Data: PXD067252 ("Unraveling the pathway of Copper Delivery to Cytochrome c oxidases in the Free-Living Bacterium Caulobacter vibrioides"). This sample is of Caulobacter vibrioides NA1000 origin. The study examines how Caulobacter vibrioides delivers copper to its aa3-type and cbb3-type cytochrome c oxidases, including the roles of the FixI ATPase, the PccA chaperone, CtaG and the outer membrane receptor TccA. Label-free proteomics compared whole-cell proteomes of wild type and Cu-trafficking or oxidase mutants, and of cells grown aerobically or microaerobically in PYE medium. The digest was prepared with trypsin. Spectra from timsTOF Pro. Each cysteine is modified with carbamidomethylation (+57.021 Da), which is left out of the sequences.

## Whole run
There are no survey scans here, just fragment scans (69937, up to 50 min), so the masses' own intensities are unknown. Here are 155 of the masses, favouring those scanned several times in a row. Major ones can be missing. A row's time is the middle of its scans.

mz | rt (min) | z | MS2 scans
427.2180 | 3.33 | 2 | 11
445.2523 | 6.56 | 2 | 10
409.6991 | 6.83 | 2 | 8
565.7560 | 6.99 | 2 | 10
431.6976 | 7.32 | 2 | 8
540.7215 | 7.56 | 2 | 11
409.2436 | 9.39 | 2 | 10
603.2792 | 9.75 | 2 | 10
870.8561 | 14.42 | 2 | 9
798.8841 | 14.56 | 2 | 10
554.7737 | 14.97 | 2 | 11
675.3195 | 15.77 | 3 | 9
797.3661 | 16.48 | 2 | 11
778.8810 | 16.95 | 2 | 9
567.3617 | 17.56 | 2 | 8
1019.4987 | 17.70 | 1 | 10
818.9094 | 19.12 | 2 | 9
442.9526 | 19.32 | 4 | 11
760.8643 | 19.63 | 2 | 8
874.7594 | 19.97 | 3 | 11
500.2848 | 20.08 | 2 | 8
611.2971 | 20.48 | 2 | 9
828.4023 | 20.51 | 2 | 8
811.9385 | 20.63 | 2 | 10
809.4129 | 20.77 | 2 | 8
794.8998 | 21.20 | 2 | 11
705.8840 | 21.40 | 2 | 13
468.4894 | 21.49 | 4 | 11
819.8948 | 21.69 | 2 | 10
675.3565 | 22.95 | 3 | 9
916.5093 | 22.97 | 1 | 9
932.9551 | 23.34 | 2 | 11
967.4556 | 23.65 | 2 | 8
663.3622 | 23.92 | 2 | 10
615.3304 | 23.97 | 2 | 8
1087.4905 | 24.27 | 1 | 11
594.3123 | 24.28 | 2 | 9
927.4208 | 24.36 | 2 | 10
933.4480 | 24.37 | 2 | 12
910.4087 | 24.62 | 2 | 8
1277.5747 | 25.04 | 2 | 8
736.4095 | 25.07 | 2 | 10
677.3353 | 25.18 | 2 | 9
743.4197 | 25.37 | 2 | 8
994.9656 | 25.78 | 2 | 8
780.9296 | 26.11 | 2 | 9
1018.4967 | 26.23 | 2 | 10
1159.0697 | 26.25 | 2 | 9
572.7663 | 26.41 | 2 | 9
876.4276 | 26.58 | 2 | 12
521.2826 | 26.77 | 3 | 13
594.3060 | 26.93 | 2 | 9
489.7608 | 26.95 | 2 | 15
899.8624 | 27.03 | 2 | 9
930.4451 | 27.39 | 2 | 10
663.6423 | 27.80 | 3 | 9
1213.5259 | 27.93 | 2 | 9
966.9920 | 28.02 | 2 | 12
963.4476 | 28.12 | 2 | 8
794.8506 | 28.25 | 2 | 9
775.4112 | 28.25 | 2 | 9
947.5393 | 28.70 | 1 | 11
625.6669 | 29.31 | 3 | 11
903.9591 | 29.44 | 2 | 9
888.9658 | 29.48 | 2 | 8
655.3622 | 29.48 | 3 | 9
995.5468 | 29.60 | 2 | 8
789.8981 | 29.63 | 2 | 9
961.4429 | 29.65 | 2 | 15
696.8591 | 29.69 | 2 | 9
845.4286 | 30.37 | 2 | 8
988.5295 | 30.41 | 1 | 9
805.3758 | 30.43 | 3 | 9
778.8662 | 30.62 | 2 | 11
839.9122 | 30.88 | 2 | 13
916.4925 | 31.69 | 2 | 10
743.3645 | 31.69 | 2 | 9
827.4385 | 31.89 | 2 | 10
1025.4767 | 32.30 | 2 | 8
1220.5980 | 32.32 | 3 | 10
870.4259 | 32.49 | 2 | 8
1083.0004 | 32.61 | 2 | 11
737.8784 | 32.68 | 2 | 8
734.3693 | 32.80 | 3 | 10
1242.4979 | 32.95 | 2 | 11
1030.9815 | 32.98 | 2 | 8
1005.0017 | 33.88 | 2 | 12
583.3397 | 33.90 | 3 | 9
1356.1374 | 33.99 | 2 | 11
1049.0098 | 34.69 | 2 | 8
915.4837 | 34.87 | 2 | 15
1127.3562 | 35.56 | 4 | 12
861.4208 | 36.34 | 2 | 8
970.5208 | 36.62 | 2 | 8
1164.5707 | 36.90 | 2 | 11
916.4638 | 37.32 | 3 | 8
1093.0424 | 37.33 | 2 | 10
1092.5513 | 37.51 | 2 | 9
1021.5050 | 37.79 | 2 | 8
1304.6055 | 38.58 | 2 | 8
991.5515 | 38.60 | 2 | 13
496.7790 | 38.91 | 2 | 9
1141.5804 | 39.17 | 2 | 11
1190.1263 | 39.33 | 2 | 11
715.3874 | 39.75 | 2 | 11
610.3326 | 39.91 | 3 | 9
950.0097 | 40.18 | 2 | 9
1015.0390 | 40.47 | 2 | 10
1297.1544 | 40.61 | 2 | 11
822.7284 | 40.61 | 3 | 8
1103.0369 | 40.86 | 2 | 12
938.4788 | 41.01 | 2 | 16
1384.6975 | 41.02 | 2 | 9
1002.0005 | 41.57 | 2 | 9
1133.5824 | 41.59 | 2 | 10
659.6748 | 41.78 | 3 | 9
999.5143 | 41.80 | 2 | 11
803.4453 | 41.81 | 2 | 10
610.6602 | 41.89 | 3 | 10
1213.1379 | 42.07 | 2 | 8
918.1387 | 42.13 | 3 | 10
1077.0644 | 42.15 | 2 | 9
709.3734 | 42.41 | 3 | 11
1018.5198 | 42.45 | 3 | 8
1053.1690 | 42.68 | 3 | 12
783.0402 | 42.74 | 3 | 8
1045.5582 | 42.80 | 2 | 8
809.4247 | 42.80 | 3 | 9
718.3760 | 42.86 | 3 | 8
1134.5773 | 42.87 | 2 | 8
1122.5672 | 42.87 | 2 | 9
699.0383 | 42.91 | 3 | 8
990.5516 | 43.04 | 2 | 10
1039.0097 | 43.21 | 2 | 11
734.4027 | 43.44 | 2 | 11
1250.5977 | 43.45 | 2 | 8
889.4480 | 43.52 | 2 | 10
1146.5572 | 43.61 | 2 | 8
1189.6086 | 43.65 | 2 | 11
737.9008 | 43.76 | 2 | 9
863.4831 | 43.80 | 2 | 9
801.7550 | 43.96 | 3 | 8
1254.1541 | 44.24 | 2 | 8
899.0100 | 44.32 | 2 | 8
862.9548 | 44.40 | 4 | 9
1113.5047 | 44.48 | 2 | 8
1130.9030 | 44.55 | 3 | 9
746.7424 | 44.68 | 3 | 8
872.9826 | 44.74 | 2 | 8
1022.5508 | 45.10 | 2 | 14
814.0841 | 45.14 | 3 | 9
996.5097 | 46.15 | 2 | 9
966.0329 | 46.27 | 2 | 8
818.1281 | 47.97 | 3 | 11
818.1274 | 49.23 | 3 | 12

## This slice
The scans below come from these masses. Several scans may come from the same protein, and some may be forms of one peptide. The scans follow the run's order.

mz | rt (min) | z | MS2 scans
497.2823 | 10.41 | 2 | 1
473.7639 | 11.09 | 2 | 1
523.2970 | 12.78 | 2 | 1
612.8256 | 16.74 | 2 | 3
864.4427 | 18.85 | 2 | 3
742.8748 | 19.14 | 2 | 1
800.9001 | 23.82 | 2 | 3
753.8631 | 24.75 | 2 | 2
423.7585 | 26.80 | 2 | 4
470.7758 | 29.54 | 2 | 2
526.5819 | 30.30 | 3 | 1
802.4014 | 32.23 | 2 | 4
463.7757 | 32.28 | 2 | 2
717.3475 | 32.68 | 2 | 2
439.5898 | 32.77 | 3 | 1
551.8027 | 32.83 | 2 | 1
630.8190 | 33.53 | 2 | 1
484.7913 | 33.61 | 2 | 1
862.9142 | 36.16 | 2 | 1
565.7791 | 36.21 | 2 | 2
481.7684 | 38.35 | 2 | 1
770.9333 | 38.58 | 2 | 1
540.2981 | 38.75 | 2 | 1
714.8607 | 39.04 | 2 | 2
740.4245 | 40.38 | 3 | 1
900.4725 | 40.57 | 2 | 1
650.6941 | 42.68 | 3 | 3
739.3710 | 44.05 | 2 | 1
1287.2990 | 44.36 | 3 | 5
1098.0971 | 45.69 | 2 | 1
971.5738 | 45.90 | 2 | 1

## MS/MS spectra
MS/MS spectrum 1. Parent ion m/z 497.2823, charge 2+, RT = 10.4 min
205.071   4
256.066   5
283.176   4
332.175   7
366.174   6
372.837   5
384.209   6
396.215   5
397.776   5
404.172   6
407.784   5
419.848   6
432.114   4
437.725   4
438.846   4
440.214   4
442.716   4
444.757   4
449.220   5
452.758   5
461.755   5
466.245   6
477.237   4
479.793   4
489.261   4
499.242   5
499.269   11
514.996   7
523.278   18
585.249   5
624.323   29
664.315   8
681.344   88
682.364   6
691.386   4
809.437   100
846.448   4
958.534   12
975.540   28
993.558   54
Matched peaks: 466.245 [y4]; 523.278 [y5 +G]; 624.323 [y6 +T]; 681.344 [y7 +G]; 809.437 [y8 +K]; 461.755 [y9++ +L]; 449.220 [y4-NH3]; 664.315 [y7-NH3]; 332.175 [y7-H2O++]; 396.215 [y8-H2O++]; 452.758 [y9-H2O++]; 993.558 [p]
Possible sequences:
1. ALKGTGPHGR (confidence 50%)
2. AIKGTGPHGR (confidence 50%)
Source protein: Acetyltransferase component of pyruvate dehydrogenase complex (CCNA_01803, A0A0H3C893)

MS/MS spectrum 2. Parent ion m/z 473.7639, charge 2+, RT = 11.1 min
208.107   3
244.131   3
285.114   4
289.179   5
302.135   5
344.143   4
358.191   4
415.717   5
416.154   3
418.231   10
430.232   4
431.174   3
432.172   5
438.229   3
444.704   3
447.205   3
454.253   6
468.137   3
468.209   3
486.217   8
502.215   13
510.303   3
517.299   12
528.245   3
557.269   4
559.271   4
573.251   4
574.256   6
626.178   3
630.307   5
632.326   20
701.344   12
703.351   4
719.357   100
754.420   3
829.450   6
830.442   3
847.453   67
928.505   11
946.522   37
Matched peaks: 418.231 [y4]; 517.299 [y5 +V]; 632.326 [y6 +D]; 719.357 [y7 +S]; 847.453 [y8 +K]; 430.232 [b4]; 701.344 [y7-H2O]; 829.450 [y8-H2O]; 415.717 [y8-NH3++]; 946.522 [p]; 302.135 [internal-SDV]; 344.143 [internal-DVE]
Possible sequences:
1. VKSDVEAAK (confidence 99%)
Source protein: Acetyltransferase component of pyruvate dehydrogenase complex (CCNA_01803, A0A0H3C893)

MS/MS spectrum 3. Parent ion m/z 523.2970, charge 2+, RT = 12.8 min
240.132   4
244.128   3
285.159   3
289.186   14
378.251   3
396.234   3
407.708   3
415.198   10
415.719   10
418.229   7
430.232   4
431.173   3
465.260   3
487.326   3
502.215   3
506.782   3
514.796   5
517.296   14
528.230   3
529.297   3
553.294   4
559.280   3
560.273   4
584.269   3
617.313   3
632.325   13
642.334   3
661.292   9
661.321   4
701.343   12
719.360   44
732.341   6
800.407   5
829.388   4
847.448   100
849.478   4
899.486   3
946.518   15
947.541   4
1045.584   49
Compared with scan 2, the neutral mass is about 99.07 Da heavier. Shared peaks include that scan's y4, y5, y6, y7 and y8. Shifted by that mass: that scan's b4 to 529.297 (b5 here).
Matched peaks: 289.186 [y3 +AAK]; 418.229 [y4 +E]; 517.296 [y5 +V]; 632.325 [y6 +D]; 719.360 [y7 +S]; 847.448 [y8 +K]; 946.518 [y9 +V]; 529.297 [b5]; 899.486 [b9]; 701.343 [y7-H2O]; 415.719 [y8-NH3++]; 1045.584 [p]; 430.232 [internal-VKSD]; 431.173 [internal-SDVE]
Possible sequences:
1. VVKSDVEAAK (confidence 99%)
Source protein: Acetyltransferase component of pyruvate dehydrogenase complex (CCNA_01803, A0A0H3C893)

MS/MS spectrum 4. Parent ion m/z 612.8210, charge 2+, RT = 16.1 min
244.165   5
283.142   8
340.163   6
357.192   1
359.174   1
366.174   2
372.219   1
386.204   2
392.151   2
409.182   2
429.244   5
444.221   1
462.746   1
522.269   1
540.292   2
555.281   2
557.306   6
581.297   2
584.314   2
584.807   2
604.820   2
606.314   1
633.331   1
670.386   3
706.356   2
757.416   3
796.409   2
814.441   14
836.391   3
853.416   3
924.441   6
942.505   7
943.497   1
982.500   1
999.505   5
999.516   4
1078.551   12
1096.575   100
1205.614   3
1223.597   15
Matched peaks: 244.165 [y2 +PK]; 372.219 [y3 +Q]; 429.244 [y4 +G]; 557.306 [y5 +Q]; 670.386 [y6 +I]; 757.416 [y7 +S]; 814.441 [y8 +G]; 942.505 [y9 +Q]; 999.516 [y10 +G]; 1096.575 [y11 +P]; 584.314 [y12++ +A]; 283.142 [b4]; 796.409 [b9]; 853.416 [b10 +G]; 462.746 [y9-H2O++]; 982.500 [y10-NH3]; 1078.551 [y11-H2O]; 836.391 [b10-NH3]; 340.163 [internal-PGQG]; 386.204 [internal-QGSI]
Possible sequences:
1. GAPGQGSIQGQPK (confidence 99%)
Source protein: peptidylprolyl isomerase (CCNA_01030, A0A0H3C5B3)

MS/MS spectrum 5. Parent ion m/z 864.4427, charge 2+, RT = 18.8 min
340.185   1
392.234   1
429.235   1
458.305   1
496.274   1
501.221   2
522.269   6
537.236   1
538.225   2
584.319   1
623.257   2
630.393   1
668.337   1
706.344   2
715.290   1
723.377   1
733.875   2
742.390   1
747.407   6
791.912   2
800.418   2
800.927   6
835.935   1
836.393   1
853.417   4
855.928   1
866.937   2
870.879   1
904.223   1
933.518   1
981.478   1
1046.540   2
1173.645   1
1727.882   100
Compared with scan 4, this peptide measures about 503.24 Da heavier. Recurring here: that scan's b10. Shifted by that mass, divided by the ion's charge: that scan's y6 to 1173.645 (y10 here), y12++ to 835.935 (y16++ here).
Matched peaks: 522.269 [y4]; 1173.645 [y10]; 723.377 [y13++ +QGS]; 800.418 [y15++ +PG]; 835.935 [y16++ +A]; 668.337 [b8]; 853.417 [b10 +QG]; 981.478 [b11 +Q]; 733.875 [b15++]; 791.912 [y15-NH3++]; 538.225 [b7-NH3]; 836.393 [b10-NH3]; 855.928 [p-NH3++]; 1727.882 [p]
Possible sequences:
1. GAPGQGSIQGQPKPYSR (confidence 99%)
Source protein: peptidylprolyl isomerase (CCNA_01030, A0A0H3C5B3)

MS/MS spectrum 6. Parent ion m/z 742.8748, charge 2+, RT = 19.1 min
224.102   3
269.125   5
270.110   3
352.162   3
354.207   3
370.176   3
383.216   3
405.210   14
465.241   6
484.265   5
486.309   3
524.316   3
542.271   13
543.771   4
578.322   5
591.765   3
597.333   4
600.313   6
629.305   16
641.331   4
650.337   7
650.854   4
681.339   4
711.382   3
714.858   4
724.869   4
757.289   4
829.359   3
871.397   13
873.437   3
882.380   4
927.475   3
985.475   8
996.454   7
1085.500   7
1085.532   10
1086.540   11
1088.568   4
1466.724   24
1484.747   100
Matched peaks: 405.210 [y5]; 542.271 [y6 +H]; 629.305 [y7 +S]; 871.397 [y9 +NQ]; 1085.532 [y11 +TI]; 650.337 [y13++ +TL]; 370.176 [y8-H2O++]; 641.331 [y13-H2O++]; 269.125 [b3-H2O]; 270.110 [b3-NH3]; 597.333 [b6-NH3]; 1484.747 [p]; 1086.540 [y11 M+1]
Possible sequences:
1. GQTLTINQSHGGSGK (confidence 90%)
Source protein: ABC-type sulfate transport system, periplasmic component (CCNA_00288, A0A0H3C475)

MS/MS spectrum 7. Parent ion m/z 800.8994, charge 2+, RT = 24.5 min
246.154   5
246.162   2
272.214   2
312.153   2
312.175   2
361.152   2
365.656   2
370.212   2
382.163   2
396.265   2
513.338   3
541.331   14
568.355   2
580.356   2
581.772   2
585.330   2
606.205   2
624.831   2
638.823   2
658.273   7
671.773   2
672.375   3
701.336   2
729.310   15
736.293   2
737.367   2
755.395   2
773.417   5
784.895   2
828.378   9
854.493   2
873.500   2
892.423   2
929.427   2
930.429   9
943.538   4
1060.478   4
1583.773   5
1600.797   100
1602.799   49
Matched peaks: 246.154 [y2 +AR]; 658.273 [y5 +HCD]; 729.310 [y6 +A]; 828.378 [y7 +V]; 929.427 [y8 +T]; 1060.478 [y9 +M]; 701.336 [y12++ +ELV]; 541.331 [b5]; 672.375 [b6 +M]; 773.417 [b7 +T]; 943.538 [b9 +VA]; 312.153 [b3-NH3]; 513.338 [a5]; 1600.797 [p]
Possible sequences:
1. KAELVMTVAHCDAR (confidence 99%)
Source protein: Secreted protein (CCNA_00391, A0A0H3C573)

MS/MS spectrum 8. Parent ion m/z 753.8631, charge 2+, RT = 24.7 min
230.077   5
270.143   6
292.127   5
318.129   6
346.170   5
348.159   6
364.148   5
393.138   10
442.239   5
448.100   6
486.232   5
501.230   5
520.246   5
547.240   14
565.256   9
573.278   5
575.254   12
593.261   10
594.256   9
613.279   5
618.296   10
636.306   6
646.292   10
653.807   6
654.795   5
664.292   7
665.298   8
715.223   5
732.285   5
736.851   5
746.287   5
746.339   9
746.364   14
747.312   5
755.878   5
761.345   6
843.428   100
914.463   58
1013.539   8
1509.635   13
Matched peaks: 843.428 [y8]; 914.463 [y9 +A]; 1013.539 [y10 +V]; 393.138 [b4]; 593.261 [b6 +TV]; 664.292 [b7 +A]; 761.345 [b8 +P]; 575.254 [b6-H2O]; 646.292 [b7-H2O]; 230.077 [internal-GGD]
Possible sequences:
1. YGGDTVAPGSADLQR (confidence 90%)
Source protein: Secreted protein (CCNA_00391, A0A0H3C573)

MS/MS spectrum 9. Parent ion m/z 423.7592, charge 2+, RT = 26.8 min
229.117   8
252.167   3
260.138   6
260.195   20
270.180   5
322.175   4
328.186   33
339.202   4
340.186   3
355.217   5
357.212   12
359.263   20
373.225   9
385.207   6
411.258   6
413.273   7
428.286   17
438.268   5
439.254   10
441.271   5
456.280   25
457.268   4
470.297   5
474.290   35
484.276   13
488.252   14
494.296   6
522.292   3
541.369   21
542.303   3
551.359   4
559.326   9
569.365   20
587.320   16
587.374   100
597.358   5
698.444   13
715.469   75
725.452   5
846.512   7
Matched peaks: 260.195 [y2 +IK]; 359.263 [y3 +V]; 474.290 [y4 +D]; 587.374 [y5 +L]; 715.469 [y6 +K]; 260.138 [b2 +MK]; 373.225 [b3 +L]; 488.252 [b4 +D]; 587.320 [b5 +V]; 456.280 [y4-H2O]; 457.268 [y4-NH3]; 569.365 [y5-H2O]; 698.444 [y6-NH3]; 355.217 [b3-H2O]; 559.326 [a5]; 846.512 [p]; 229.117 [internal-LD]; 328.186 [internal-LDV]; 357.212 [internal-KLD]; 441.271 [internal-LDVI]
Possible sequences:
1. MKLDVIK (confidence 99%)
Source protein: Large ribosomal subunit protein uL4 (rplD, B8H4D5)

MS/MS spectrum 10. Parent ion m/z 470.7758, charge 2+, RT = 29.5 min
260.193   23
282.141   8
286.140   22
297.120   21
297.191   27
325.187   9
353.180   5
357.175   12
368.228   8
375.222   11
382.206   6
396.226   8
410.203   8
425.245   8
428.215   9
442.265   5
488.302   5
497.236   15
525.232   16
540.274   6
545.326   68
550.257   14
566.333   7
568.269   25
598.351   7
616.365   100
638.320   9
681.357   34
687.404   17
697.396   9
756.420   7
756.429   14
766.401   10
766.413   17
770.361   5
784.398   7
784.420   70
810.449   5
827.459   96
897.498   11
Matched peaks: 260.193 [y2 +LK]; 375.222 [y3 +D]; 488.302 [y4 +L]; 545.326 [y5 +G]; 616.365 [y6 +A]; 687.404 [y7 +A]; 756.429 [y8 +S(-h2o)]; 827.459 [y9 +A]; 325.187 [b4]; 396.226 [b5 +A]; 566.333 [b7 +GL]; 681.357 [b8 +D]; 598.351 [y6-H2O]; 810.449 [y9-NH3]; 297.191 [a4]; 368.228 [a5]; 286.140 [internal-GLD]; 357.175 [internal-AGLD]
Possible sequences:
1. LAS(-h2o)AAGLDLK (confidence 90%)
Source protein: Acetyltransferase component of pyruvate dehydrogenase complex (CCNA_01803, A0A0H3C893)

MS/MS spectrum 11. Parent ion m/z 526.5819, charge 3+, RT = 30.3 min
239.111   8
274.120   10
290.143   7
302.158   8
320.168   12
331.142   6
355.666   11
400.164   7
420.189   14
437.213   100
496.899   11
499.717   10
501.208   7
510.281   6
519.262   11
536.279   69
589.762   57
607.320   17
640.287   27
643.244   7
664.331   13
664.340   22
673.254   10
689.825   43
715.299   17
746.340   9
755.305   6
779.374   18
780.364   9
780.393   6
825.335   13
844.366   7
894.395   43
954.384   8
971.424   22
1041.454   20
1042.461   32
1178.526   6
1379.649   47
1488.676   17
Matched peaks: 290.143 [y2 +DR]; 437.213 [y3 +F]; 536.279 [y4 +V]; 607.320 [y5 +A]; 664.340 [y6 +G]; 779.374 [y7 +D]; 894.395 [y8 +D]; 1041.454 [y9 +F]; 1178.526 [y10 +H]; 589.762 [y10++]; 640.287 [y11++ +T]; 689.825 [y12++ +V]; 971.424 [b9]; 1042.461 [b10 +A]; 420.189 [y3-NH3]; 1488.676 [y13-H2O]; 519.262 [b5-H2O]; 954.384 [b9-NH3]; 239.111 [internal-TH]; 400.164 [internal-HFD]; 501.208 [internal-THFD]
Possible sequences:
1. AQVTHFDDGAVFDR (confidence 99%)
Source protein: ABC-type sulfate transport system, periplasmic component (CCNA_00288, A0A0H3C475)

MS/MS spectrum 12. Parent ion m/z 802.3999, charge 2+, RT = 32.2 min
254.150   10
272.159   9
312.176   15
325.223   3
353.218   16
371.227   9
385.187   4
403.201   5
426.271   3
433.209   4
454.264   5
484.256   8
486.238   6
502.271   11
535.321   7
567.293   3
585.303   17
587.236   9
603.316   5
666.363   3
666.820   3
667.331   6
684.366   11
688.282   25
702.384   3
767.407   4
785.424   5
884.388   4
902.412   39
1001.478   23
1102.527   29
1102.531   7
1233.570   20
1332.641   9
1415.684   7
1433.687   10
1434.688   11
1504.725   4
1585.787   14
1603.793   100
Matched peaks: 312.176 [y2 +HR]; 587.236 [y4 +CD]; 688.282 [y5 +T]; 902.412 [y7 +TL]; 1001.478 [y8 +V]; 1102.531 [y9 +T]; 1233.570 [y10 +M]; 1332.641 [y11 +V]; 666.820 [y11++]; 1433.687 [y12 +T]; 1504.725 [y13 +A]; 272.159 [b3 +VAT]; 371.227 [b4 +V]; 502.271 [b5 +M]; 603.316 [b6 +T]; 702.384 [b7 +V]; 1415.684 [y12-H2O]; 254.150 [b3-H2O]; 353.218 [b4-H2O]; 484.256 [b5-H2O]; 585.303 [b6-H2O]; 684.366 [b7-H2O]; 785.424 [b8-H2O]; 1603.793 [p]; 403.201 [internal-ATVM]; 433.209 [internal-TVMT]; 1434.688 [y12 M+1]
Possible sequences:
1. VATVMTVTLTCDHR (confidence 99%)
Source protein: Acetyltransferase component of pyruvate dehydrogenase complex (CCNA_01803, A0A0H3C893)

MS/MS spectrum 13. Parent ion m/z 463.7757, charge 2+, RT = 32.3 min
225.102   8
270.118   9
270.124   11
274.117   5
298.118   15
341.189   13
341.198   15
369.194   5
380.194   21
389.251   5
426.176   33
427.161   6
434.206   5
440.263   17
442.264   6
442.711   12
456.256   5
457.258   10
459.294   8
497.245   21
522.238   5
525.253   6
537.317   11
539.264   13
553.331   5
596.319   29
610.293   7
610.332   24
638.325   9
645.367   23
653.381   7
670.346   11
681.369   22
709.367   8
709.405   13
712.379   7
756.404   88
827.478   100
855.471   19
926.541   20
Matched peaks: 459.294 [y4]; 645.367 [y5 +W]; 827.478 [y7 +VT(-h2o)]; 596.319 [b5]; 709.405 [b6 +L]; 442.264 [y4-NH3]; 926.541 [p]; 369.194 [internal-VT(-h2o)W]
Possible sequences:
1. VVT(-h2o)WQLAK (confidence 85%)
Source protein: Large ribosomal subunit protein uL4 (rplD, B8H4D5)

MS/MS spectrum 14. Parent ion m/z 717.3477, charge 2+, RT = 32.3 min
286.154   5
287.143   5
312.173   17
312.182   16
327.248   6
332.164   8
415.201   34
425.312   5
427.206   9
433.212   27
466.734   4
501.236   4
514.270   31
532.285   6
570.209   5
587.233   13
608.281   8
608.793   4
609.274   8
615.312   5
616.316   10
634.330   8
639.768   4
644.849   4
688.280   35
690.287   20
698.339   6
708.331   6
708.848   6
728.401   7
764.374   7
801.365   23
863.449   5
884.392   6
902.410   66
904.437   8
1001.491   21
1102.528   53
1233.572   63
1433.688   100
Relative to scan 12, the neutral mass is about 170.10 Da lighter. Recurring here: that scan's y2, y4, y5, y7, y8, y9 and y10. Moved by the same mass: that scan's b5 to 332.164 (b3 here), b6 to 433.212 (b4 here), b7 to 532.285 (b5 here).
Matched peaks: 312.182 [y2 +HR]; 427.206 [y3 +D]; 587.233 [y4 +C]; 688.280 [y5 +T]; 801.365 [y6 +L]; 902.410 [y7 +T]; 1001.491 [y8 +V]; 501.236 [y8++]; 1102.528 [y9 +T]; 1233.572 [y10 +M]; 332.164 [b3 +TVM]; 433.212 [b4 +T]; 532.285 [b5 +V]; 570.209 [y4-NH3]; 884.392 [y7-H2O]; 608.281 [y10-H2O++]; 415.201 [b4-H2O]; 514.270 [b5-H2O]; 615.312 [b6-H2O]; 728.401 [b7-H2O]; 708.331 [p-H2O++]; 708.848 [p-NH3++]; 1433.688 [p]
Possible sequences:
1. TVMTVTLTCDHR (confidence 99%)
Source protein: Acetyltransferase component of pyruvate dehydrogenase complex (CCNA_01803, A0A0H3C893)

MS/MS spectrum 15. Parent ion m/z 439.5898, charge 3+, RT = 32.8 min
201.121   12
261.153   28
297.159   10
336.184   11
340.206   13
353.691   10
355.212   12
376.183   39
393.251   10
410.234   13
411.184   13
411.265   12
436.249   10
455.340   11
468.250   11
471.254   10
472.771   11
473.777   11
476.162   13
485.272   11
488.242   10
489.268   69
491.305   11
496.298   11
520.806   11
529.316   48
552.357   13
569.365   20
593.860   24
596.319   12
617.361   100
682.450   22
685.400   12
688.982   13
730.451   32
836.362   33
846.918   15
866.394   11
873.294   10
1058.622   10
Matched peaks: 261.153 [y3 +GGK]; 376.183 [y4 +D]; 489.268 [y5 +L]; 617.361 [y6 +K]; 730.451 [y7 +I]; 472.771 [y9++ +DV]; 529.316 [y10++ +L]; 471.254 [y5-H2O]; 520.806 [y10-NH3++]; 355.212 [b3-H2O]
Possible sequences:
1. MKLDVIKLDGGK (confidence 99%)
Source protein: Large ribosomal subunit protein uL4 (rplD, B8H4D5)

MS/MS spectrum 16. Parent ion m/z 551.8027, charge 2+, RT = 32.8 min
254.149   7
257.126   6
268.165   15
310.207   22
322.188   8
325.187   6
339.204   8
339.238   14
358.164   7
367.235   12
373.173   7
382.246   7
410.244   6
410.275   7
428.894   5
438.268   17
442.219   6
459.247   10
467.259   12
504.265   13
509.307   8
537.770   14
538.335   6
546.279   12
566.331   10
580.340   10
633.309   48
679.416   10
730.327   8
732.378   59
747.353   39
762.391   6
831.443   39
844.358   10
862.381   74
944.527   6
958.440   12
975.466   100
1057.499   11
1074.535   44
Matched peaks: 504.265 [y4]; 633.309 [y5 +E]; 732.378 [y6 +V]; 831.443 [y7 +V]; 944.527 [y8 +I]; 373.173 [y3-H2O]; 254.149 [b3-H2O]
Possible sequences:
1. GTIVVELEDK (confidence 99%)
Source protein: peptidylprolyl isomerase (CCNA_01030, A0A0H3C5B3)
Likely interfering peptide: IGAAGPIVIDNSSHFR, 3+, precursor 551.96. Ions: 322.188 [y2]; 459.247 [y3]; 467.259 [b6]; 546.279 [y4]; 580.340 [b7]; 679.416 [b8]; 747.353 [y6]; 862.381 [y7]; 975.466 [y8]; 1074.535 [y9]

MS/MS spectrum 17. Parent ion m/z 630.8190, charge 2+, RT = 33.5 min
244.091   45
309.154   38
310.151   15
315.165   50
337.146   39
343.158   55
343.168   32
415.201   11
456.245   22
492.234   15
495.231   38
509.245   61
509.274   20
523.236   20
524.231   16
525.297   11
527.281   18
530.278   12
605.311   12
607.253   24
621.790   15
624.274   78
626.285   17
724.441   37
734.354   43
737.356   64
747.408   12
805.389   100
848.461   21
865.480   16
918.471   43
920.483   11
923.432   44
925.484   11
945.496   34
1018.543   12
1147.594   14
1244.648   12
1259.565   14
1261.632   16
Matched peaks: 492.234 [y4]; 605.311 [y5 +I]; 734.354 [y6 +E]; 805.389 [y7 +A]; 918.471 [y8 +I]; 509.274 [y9++ +V]; 244.091 [b3 +AGD]; 343.158 [b4 +V]; 456.245 [b5 +I]; 527.281 [b6 +A]; 315.165 [a4]
Possible sequences:
1. AGDVIAEIETDK (confidence 99%)
Source protein: Acetyltransferase component of pyruvate dehydrogenase complex (CCNA_01803, A0A0H3C893)

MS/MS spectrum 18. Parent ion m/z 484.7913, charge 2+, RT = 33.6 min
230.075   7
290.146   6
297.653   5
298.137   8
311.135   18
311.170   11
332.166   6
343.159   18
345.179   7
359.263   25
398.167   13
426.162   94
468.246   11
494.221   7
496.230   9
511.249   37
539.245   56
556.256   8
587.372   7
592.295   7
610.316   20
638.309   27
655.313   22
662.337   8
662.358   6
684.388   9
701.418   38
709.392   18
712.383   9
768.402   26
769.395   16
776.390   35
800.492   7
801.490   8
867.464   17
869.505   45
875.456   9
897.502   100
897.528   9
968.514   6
Matched peaks: 359.263 [y3 +VIK]; 587.372 [y5 +DI]; 701.418 [y6 +N]; 800.492 [y7 +V]; 869.505 [y8 +S(-h2o)]; 610.316 [b6]; 709.392 [b7 +V]; 684.388 [y6-NH3]; 343.159 [internal-NDI]; 398.167 [internal-S(-h2o)VND]
Possible sequences:
1. VS(-h2o)VNDIVIK (confidence 90%)
Source protein: Acetyltransferase component of pyruvate dehydrogenase complex (CCNA_01803, A0A0H3C893)

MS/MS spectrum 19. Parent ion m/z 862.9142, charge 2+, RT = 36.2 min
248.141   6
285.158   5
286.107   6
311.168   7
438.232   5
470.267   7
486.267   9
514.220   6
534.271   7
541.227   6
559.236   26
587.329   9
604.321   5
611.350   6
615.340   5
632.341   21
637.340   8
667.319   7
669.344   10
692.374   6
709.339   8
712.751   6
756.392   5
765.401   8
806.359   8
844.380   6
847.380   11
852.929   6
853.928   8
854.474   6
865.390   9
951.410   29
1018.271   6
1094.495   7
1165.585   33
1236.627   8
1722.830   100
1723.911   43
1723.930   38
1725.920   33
Matched peaks: 951.410 [y9]; 632.341 [b6]; 756.392 [b8-H2O]
Possible sequences:
1. TFVGQVAAGDAADEAFR (confidence 60%)
Source protein: Secreted protein (CCNA_00391, A0A0H3C573), if the peptide is right

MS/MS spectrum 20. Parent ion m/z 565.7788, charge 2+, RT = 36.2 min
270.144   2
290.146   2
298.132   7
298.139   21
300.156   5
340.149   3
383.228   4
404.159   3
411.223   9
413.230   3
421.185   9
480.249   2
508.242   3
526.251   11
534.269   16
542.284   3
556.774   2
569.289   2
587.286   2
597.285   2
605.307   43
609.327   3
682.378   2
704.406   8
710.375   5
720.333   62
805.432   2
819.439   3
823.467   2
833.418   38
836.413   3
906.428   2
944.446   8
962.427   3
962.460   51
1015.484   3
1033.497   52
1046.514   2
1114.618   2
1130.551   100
Matched peaks: 290.146 [y2 +DR]; 421.185 [y3 +M]; 534.269 [y4 +L]; 605.307 [y5 +A]; 720.333 [y6 +D]; 833.418 [y7 +L]; 962.460 [y8 +E]; 1033.497 [y9 +A]; 298.139 [b3 +PAE]; 411.223 [b4 +L]; 526.251 [b5 +D]; 597.285 [b6 +A]; 710.375 [b7 +L]; 404.159 [y3-NH3]; 944.446 [y8-H2O]; 1015.484 [y9-H2O]; 508.242 [b5-H2O]; 270.144 [a3]; 383.228 [a4]; 569.289 [a6]; 682.378 [a7]; 556.774 [p-H2O++]; 1130.551 [p]; 300.156 [internal-LDA]
Possible sequences:
1. PAELDALMDR (confidence 99%)
Source protein: Glycine cleavage system H protein (gcvH, B8H4V5)

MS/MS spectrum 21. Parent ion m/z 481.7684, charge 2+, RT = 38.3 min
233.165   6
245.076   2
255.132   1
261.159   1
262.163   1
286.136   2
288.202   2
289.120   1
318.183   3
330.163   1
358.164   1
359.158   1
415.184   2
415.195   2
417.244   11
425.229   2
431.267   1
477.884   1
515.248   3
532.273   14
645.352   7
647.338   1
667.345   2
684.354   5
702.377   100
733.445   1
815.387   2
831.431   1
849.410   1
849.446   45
Matched peaks: 288.202 [y2 +IR]; 417.244 [y3 +E]; 532.273 [y4 +D]; 645.352 [y5 +I]; 702.377 [y6 +G]; 849.446 [y7 +F]; 425.229 [y7++]; 261.159 [b2 +IF]; 318.183 [b3 +G]; 431.267 [b4 +I]; 515.248 [y4-NH3]; 831.431 [y7-H2O]; 233.165 [a2]; 245.076 [internal-DE]; 358.164 [internal-IDE]; 415.184 [internal-GIDE]
Possible sequences:
1. IFGIDEIR (confidence 99%)
Source protein: Large ribosomal subunit protein uL4 (rplD, B8H4D5)

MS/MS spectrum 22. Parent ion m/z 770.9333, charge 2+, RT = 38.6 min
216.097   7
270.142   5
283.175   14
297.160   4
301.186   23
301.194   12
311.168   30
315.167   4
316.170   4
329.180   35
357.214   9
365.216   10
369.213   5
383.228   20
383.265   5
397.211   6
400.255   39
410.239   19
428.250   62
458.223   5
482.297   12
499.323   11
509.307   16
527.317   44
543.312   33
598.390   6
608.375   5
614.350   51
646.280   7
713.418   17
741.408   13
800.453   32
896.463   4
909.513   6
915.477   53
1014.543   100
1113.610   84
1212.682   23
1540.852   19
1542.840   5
Matched peaks: 543.312 [y5]; 614.350 [y6 +A]; 713.418 [y7 +V]; 800.453 [y8 +S]; 915.477 [y9 +D]; 1014.543 [y10 +V]; 1113.610 [y11 +V]; 1212.682 [y12 +V]; 216.097 [b3 +AGS]; 329.180 [b4 +L]; 428.250 [b5 +V]; 527.317 [b6 +V]; 741.408 [b8 +VD]; 311.168 [b4-H2O]; 410.239 [b5-H2O]; 509.307 [b6-H2O]; 608.375 [b7-H2O]; 301.186 [a4]; 400.255 [a5]; 499.323 [a6]; 1540.852 [p]; 357.214 [internal-GSLV]
Possible sequences:
1. AGSLVVVDSVALT(-h2o)EAK (confidence 90%)
Source protein: Large ribosomal subunit protein uL4 (rplD, B8H4D5)

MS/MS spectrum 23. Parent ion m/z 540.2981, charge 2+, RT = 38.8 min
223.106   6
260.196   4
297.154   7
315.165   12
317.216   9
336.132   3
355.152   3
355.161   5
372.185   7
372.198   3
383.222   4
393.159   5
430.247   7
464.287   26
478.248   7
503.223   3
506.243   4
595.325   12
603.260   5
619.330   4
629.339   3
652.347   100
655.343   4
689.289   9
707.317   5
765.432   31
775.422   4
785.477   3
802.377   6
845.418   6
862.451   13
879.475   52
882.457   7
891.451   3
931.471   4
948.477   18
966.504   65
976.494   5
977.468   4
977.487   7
Matched peaks: 260.196 [y2 +IK]; 317.216 [y3 +G]; 464.287 [y4 +F]; 595.325 [y5 +M]; 652.347 [y6 +G]; 765.432 [y7 +L]; 383.222 [y7++]; 879.475 [y8 +N]; 966.504 [y9 +S]; 315.165 [b3 +ISN]; 862.451 [y8-NH3]; 297.154 [b3-H2O]; 372.185 [internal-SNLG]; 393.159 [internal-GMFG]
Possible sequences:
1. ISNLGMFGIK (confidence 99%)
Source protein: Acetyltransferase component of pyruvate dehydrogenase complex (CCNA_01803, A0A0H3C893)

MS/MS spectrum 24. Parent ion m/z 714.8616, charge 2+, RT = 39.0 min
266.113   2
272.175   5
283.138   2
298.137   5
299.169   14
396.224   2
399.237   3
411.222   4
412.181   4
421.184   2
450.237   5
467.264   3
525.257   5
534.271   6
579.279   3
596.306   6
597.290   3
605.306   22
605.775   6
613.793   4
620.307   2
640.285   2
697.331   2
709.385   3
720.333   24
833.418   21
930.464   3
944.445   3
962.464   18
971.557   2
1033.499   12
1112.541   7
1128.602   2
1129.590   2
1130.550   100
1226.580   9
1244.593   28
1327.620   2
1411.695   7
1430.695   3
Compared with scan 20, this peptide measures about 298.17 Da heavier. Recurring here: that scan's y3, y4, y5, y6, y7, y8 and y9. Shifted by that mass: that scan's b3 to 596.306 (b6 here), b4 to 709.385 (b7 here).
Matched peaks: 421.184 [y3 +MDR]; 534.271 [y4 +L]; 605.306 [y5 +A]; 720.333 [y6 +D]; 833.418 [y7 +L]; 962.464 [y8 +E]; 1033.499 [y9 +A]; 1130.550 [y10 +P]; 1244.593 [y11 +N]; 299.169 [b3 +LAN]; 396.224 [b4 +P]; 467.264 [b5 +A]; 596.306 [b6 +E]; 709.385 [b7 +L]; 944.445 [y8-H2O]; 1112.541 [y10-H2O]; 1226.580 [y11-H2O]; 613.793 [y11-H2O++]; 450.237 [b5-NH3]; 579.279 [b6-NH3]; 283.138 [internal-ANP]; 298.137 [internal-PAE]; 411.222 [internal-PAEL]; 412.181 [internal-NPAE]; 597.290 [internal-PAELDA]
Possible sequences:
1. LANPAELDALMDR (confidence 99%)
Source protein: Glycine cleavage system H protein (gcvH, B8H4V5)

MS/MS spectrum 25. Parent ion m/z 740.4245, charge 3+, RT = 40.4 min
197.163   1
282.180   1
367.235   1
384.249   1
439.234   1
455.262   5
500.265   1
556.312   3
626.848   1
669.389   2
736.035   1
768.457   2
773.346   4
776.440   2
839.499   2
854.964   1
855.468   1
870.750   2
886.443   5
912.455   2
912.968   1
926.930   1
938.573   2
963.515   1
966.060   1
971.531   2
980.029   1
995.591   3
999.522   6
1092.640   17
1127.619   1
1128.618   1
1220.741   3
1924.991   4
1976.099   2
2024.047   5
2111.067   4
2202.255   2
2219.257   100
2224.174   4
Matched peaks: 455.262 [y4]; 556.312 [y5 +T]; 669.389 [y6 +I]; 768.457 [y7 +V]; 839.499 [y8 +A]; 938.573 [y9 +V]; 995.591 [y10 +G]; 1092.640 [y11 +P]; 1220.741 [y12 +K]; 773.346 [b6]; 886.443 [b7 +L]; 999.522 [b8 +I]; 500.265 [b8++]; 1127.619 [b9 +K]; 1976.099 [b18]; 980.029 [b18-NH3++]; 971.531 [a8]; 2219.257 [p]; 1128.618 [b9 M+1]
Possible sequences:
1. IRDWSDLIKPGVAVITPNPK (confidence 99%)
Source protein: ABC-type sulfate transport system, periplasmic component (CCNA_00288, A0A0H3C475)

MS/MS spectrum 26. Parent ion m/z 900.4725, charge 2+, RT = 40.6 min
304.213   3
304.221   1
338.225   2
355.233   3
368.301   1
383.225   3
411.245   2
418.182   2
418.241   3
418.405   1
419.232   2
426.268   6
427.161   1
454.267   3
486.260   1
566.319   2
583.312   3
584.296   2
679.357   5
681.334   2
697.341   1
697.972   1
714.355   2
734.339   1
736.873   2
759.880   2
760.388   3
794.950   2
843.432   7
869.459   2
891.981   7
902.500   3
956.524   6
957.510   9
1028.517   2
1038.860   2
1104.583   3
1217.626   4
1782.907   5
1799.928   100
Matched peaks: 418.241 [y3 +DKR]; 843.432 [y6 +YYV]; 956.524 [y7 +L]; 1217.626 [y9 +NF]; 759.880 [y12++ +TAE]; 383.225 [b4]; 454.267 [b5 +A]; 583.312 [b6 +E]; 697.341 [b7 +N]; 957.510 [b9 +FL]; 355.233 [a4]; 426.268 [a5]; 1799.928 [p]; 760.388 [y12++ M+1]
Possible sequences:
1. APITAENFLYYVDKR (confidence 99%)
Source protein: peptidylprolyl isomerase (CCNA_01030, A0A0H3C5B3)

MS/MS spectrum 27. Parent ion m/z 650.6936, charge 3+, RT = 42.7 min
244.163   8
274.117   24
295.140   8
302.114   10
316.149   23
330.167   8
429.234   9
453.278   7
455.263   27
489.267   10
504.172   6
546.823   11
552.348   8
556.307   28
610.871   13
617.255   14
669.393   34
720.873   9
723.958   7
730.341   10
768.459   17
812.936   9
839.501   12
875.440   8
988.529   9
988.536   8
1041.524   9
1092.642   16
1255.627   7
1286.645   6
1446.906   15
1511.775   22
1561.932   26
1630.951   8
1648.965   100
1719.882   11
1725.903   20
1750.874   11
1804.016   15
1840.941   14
Relative to scan 25, the neutral mass is about 269.19 Da lighter. Recurring here: that scan's y4, y5, y6, y7, y8 and y11. Shifted by that mass: that scan's b7 to 617.255 (b5 here), b8 to 730.341 (b6 here).
Matched peaks: 244.163 [y2 +PK]; 455.263 [y4 +PN]; 556.307 [y5 +T]; 669.393 [y6 +I]; 768.459 [y7 +V]; 839.501 [y8 +A]; 1092.642 [y11 +PGV]; 546.823 [y11++]; 610.871 [y12++ +K]; 1446.906 [y14 +LI]; 723.958 [y14++]; 1561.932 [y15 +D]; 1648.965 [y16 +S]; 302.114 [b2 +DW]; 504.172 [b4 +SD]; 617.255 [b5 +L]; 730.341 [b6 +I]; 1630.951 [y16-H2O]; 274.117 [a2]; 316.149 [internal-SDL]; 429.234 [internal-SDLI]
Possible sequences:
1. DWSDLIKPGVAVITPNPK (confidence 99%)
Source protein: ABC-type sulfate transport system, periplasmic component (CCNA_00288, A0A0H3C475)

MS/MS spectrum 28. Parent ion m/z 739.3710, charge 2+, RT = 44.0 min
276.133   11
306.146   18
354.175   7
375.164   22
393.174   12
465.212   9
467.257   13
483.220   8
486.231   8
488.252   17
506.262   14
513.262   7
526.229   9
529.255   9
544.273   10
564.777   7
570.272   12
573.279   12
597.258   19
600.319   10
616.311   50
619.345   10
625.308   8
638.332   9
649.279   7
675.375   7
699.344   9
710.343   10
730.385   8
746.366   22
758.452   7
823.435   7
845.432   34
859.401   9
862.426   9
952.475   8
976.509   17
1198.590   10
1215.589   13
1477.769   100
Matched peaks: 616.311 [y6]; 859.401 [y8 +NE]; 306.146 [b3 +SFA]; 393.174 [b4 +S]; 506.262 [b5 +I]; 619.345 [b6 +I]; 862.426 [b8 +NE]; 1215.589 [b12]; 375.164 [b4-H2O]; 488.252 [b5-H2O]; 1198.590 [b12-NH3]; 354.175 [internal-PQGA]; 467.257 [internal-PQGAI]
Possible sequences:
1. SFASIINEPQGAIM (confidence 90%)
Source protein: Acetyltransferase component of pyruvate dehydrogenase complex (CCNA_01803, A0A0H3C893)

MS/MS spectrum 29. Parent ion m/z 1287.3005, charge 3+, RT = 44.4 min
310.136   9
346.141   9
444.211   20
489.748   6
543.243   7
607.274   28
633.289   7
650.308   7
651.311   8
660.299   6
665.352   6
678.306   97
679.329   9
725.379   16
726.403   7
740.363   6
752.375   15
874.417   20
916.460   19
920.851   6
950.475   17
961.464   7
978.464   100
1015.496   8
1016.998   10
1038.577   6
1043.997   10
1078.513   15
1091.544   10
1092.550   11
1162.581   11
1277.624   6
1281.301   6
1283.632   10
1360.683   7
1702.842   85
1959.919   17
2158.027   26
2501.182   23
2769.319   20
Matched peaks: 665.352 [y6]; 752.375 [y7 +S]; 978.464 [y9 +PE]; 1091.544 [y10 +L]; 1162.581 [y11 +A]; 1702.842 [y16]; 2501.182 [y25]; 444.211 [b5]; 607.274 [b6 +Y]; 678.306 [b7 +A]; 874.417 [b9 +PV]; 961.464 [b10 +S]; 2158.027 [b23]; 2769.319 [b29]; 1092.550 [y22-NH3++]; 660.299 [b7-H2O]; 1281.301 [p-H2O+++]
Possible sequences:
1. AASDVYAPVSGEVIEGNGELAGAPETVNALPESGGWFAK (confidence 90%)
Source protein: Glycine cleavage system H protein (gcvH, B8H4V5)

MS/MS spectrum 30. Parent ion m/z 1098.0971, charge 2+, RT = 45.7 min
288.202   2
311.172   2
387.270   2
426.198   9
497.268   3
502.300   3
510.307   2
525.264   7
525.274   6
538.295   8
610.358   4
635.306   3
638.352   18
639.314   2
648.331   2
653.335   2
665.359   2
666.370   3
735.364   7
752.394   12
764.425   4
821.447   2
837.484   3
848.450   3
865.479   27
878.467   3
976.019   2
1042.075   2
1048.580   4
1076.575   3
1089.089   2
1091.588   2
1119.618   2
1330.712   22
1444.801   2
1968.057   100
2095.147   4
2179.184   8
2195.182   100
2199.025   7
Matched peaks: 288.202 [y2 +LR]; 387.270 [y3 +V]; 502.300 [y4 +D]; 665.359 [y5 +Y]; 764.425 [y6 +V]; 878.467 [y7 +N]; 1048.580 [y9 +GL]; 1119.618 [y10 +A]; 1330.712 [y12 +PN]; 1968.057 [y18]; 538.295 [b5]; 653.335 [b6 +D]; 752.394 [b7 +V]; 865.479 [b8 +L]; 1076.575 [b10 +PN]; 648.331 [y5-NH3]; 976.019 [y18-NH3++]; 635.306 [b6-H2O]; 735.364 [b7-NH3]; 848.450 [b8-NH3]; 510.307 [a5]; 837.484 [a8]; 1089.089 [p-H2O++]; 2195.182 [p]; 311.172 [internal-PNV]; 426.198 [internal-PNVD]; 525.264 [internal-PNVDV]; 638.352 [internal-PNVDVL]
Possible sequences:
1. NIPNVDVLPNAGLNVYDVLR (confidence 99%)
Source protein: Large ribosomal subunit protein uL4 (rplD, B8H4D5)

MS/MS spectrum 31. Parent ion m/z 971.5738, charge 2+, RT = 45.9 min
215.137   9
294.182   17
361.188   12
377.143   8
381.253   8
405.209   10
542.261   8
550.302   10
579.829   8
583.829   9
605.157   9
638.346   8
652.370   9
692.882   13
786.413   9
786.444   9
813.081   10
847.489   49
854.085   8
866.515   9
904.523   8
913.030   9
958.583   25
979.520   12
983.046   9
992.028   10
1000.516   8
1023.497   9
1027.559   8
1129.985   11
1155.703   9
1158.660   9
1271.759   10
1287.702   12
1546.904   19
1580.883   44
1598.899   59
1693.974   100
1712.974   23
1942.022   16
Matched peaks: 550.302 [b5]; 1158.660 [b10]; 579.829 [b10++]; 1287.702 [b11 +E]; 692.882 [b12++ +P]; 1598.899 [b14 +LT]; 913.030 [b16++ +LI]; 1580.883 [b14-H2O]; 847.489 [b15-H2O++]; 904.523 [b16-NH3++]; 215.137 [internal-LT]
Possible sequences:
1. FLAAFRPLIEEPLTLIV (confidence 90%)
Source protein: Acetyltransferase component of pyruvate dehydrogenase complex (CCNA_01803, A0A0H3C893)

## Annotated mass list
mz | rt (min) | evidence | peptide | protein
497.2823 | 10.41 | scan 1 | ALKGTGPHGR (I or L uncertain) | Acetyltransferase component of pyruvate dehydrogenase complex (A0A0H3C893)
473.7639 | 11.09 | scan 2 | VKSDVEAAK | Acetyltransferase component of pyruvate dehydrogenase complex (A0A0H3C893)
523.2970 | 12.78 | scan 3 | VVKSDVEAAK | Acetyltransferase component of pyruvate dehydrogenase complex (A0A0H3C893)
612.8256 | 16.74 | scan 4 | GAPGQGSIQGQPK | peptidylprolyl isomerase (A0A0H3C5B3)
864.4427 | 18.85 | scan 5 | GAPGQGSIQGQPKPYSR | peptidylprolyl isomerase (A0A0H3C5B3)
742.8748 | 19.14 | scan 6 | GQTLTINQSHGGSGK | ABC-type sulfate transport system, periplasmic component (A0A0H3C475)
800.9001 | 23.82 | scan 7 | KAELVMTVAHCDAR | Secreted protein (A0A0H3C573)
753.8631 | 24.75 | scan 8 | YGGDTVAPGSADLQR | Secreted protein (A0A0H3C573)
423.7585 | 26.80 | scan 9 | MKLDVIK | rplD
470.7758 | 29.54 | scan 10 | LAS(-h2o)AAGLDLK | Acetyltransferase component of pyruvate dehydrogenase complex (A0A0H3C893)
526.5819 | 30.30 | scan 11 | AQVTHFDDGAVFDR | ABC-type sulfate transport system, periplasmic component (A0A0H3C475)
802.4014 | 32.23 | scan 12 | VATVMTVTLTCDHR | Acetyltransferase component of pyruvate dehydrogenase complex (A0A0H3C893)
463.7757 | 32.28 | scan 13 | VVT(-h2o)WQLAK | rplD
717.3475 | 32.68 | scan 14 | TVMTVTLTCDHR | Acetyltransferase component of pyruvate dehydrogenase complex (A0A0H3C893)
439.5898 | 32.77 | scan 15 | MKLDVIKLDGGK | rplD
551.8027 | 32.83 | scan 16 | GTIVVELEDK | peptidylprolyl isomerase (A0A0H3C5B3)
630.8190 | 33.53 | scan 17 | AGDVIAEIETDK | Acetyltransferase component of pyruvate dehydrogenase complex (A0A0H3C893)
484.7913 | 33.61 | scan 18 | VS(-h2o)VNDIVIK | Acetyltransferase component of pyruvate dehydrogenase complex (A0A0H3C893)
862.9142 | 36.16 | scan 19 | TFVGQVAAGDAADEAFR (uncertain) | Secreted protein (A0A0H3C573), if the peptide is right
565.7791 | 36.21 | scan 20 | PAELDALMDR | gcvH
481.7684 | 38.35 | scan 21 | IFGIDEIR | rplD
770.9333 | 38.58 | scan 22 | AGSLVVVDSVALT(-h2o)EAK | rplD
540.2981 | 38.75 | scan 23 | ISNLGMFGIK | Acetyltransferase component of pyruvate dehydrogenase complex (A0A0H3C893)
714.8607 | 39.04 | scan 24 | LANPAELDALMDR | gcvH
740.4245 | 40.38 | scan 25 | IRDWSDLIKPGVAVITPNPK | ABC-type sulfate transport system, periplasmic component (A0A0H3C475)
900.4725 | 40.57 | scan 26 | APITAENFLYYVDKR | peptidylprolyl isomerase (A0A0H3C5B3)
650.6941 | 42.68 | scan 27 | DWSDLIKPGVAVITPNPK | ABC-type sulfate transport system, periplasmic component (A0A0H3C475)
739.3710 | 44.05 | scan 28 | SFASIINEPQGAIM | Acetyltransferase component of pyruvate dehydrogenase complex (A0A0H3C893)
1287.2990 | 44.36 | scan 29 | AASDVYAPVSGEVIEGNGELAGAPETVNALPESGGWFAK | gcvH
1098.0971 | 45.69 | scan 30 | NIPNVDVLPNAGLNVYDVLR | rplD
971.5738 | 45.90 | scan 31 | FLAAFRPLIEEPLTLIV | Acetyltransferase component of pyruvate dehydrogenase complex (A0A0H3C893)

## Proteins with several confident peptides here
- Scans 1, 2, 3, 10, 12, 14, 17, 18, 23, 28 and 31: 11 peptides of Acetyltransferase component of pyruvate dehydrogenase complex (CCNA_01803, A0A0H3C893). These scans cover residues 32-43, 133-162, 257-265, 348-371, 389-402 and 412-428 of its 428 residues.
- Scans 4, 5, 16 and 26: 4 peptides of peptidylprolyl isomerase (CCNA_01030, A0A0H3C5B3). These scans cover residues 43-52, 54-68 and 83-99 of its 205 residues.
- Scans 6, 11, 25 and 27: 4 peptides of ABC-type sulfate transport system, periplasmic component (CCNA_00288, A0A0H3C475). These scans cover residues 71-85, 148-167 and 331-344 of its 349 residues.
- Scans 7 and 8: 2 peptides of Secreted protein (CCNA_00391, A0A0H3C573). These scans cover residues 55-68 and 113-127 of its 185 residues. Scan 19 may belong here too.
- Scans 9, 13, 15, 21, 22 and 30: 6 peptides of Large ribosomal subunit protein uL4 (rplD, B8H4D5). These scans cover residues 1-12, 22-29, 36-43, 120-135 and 169-188 of its 212 residues.
- Scans 20, 24 and 29: 3 peptides of Glycine cleavage system H protein (gcvH, B8H4V5). These scans cover residues 58-96 and 99-111 of its 121 residues.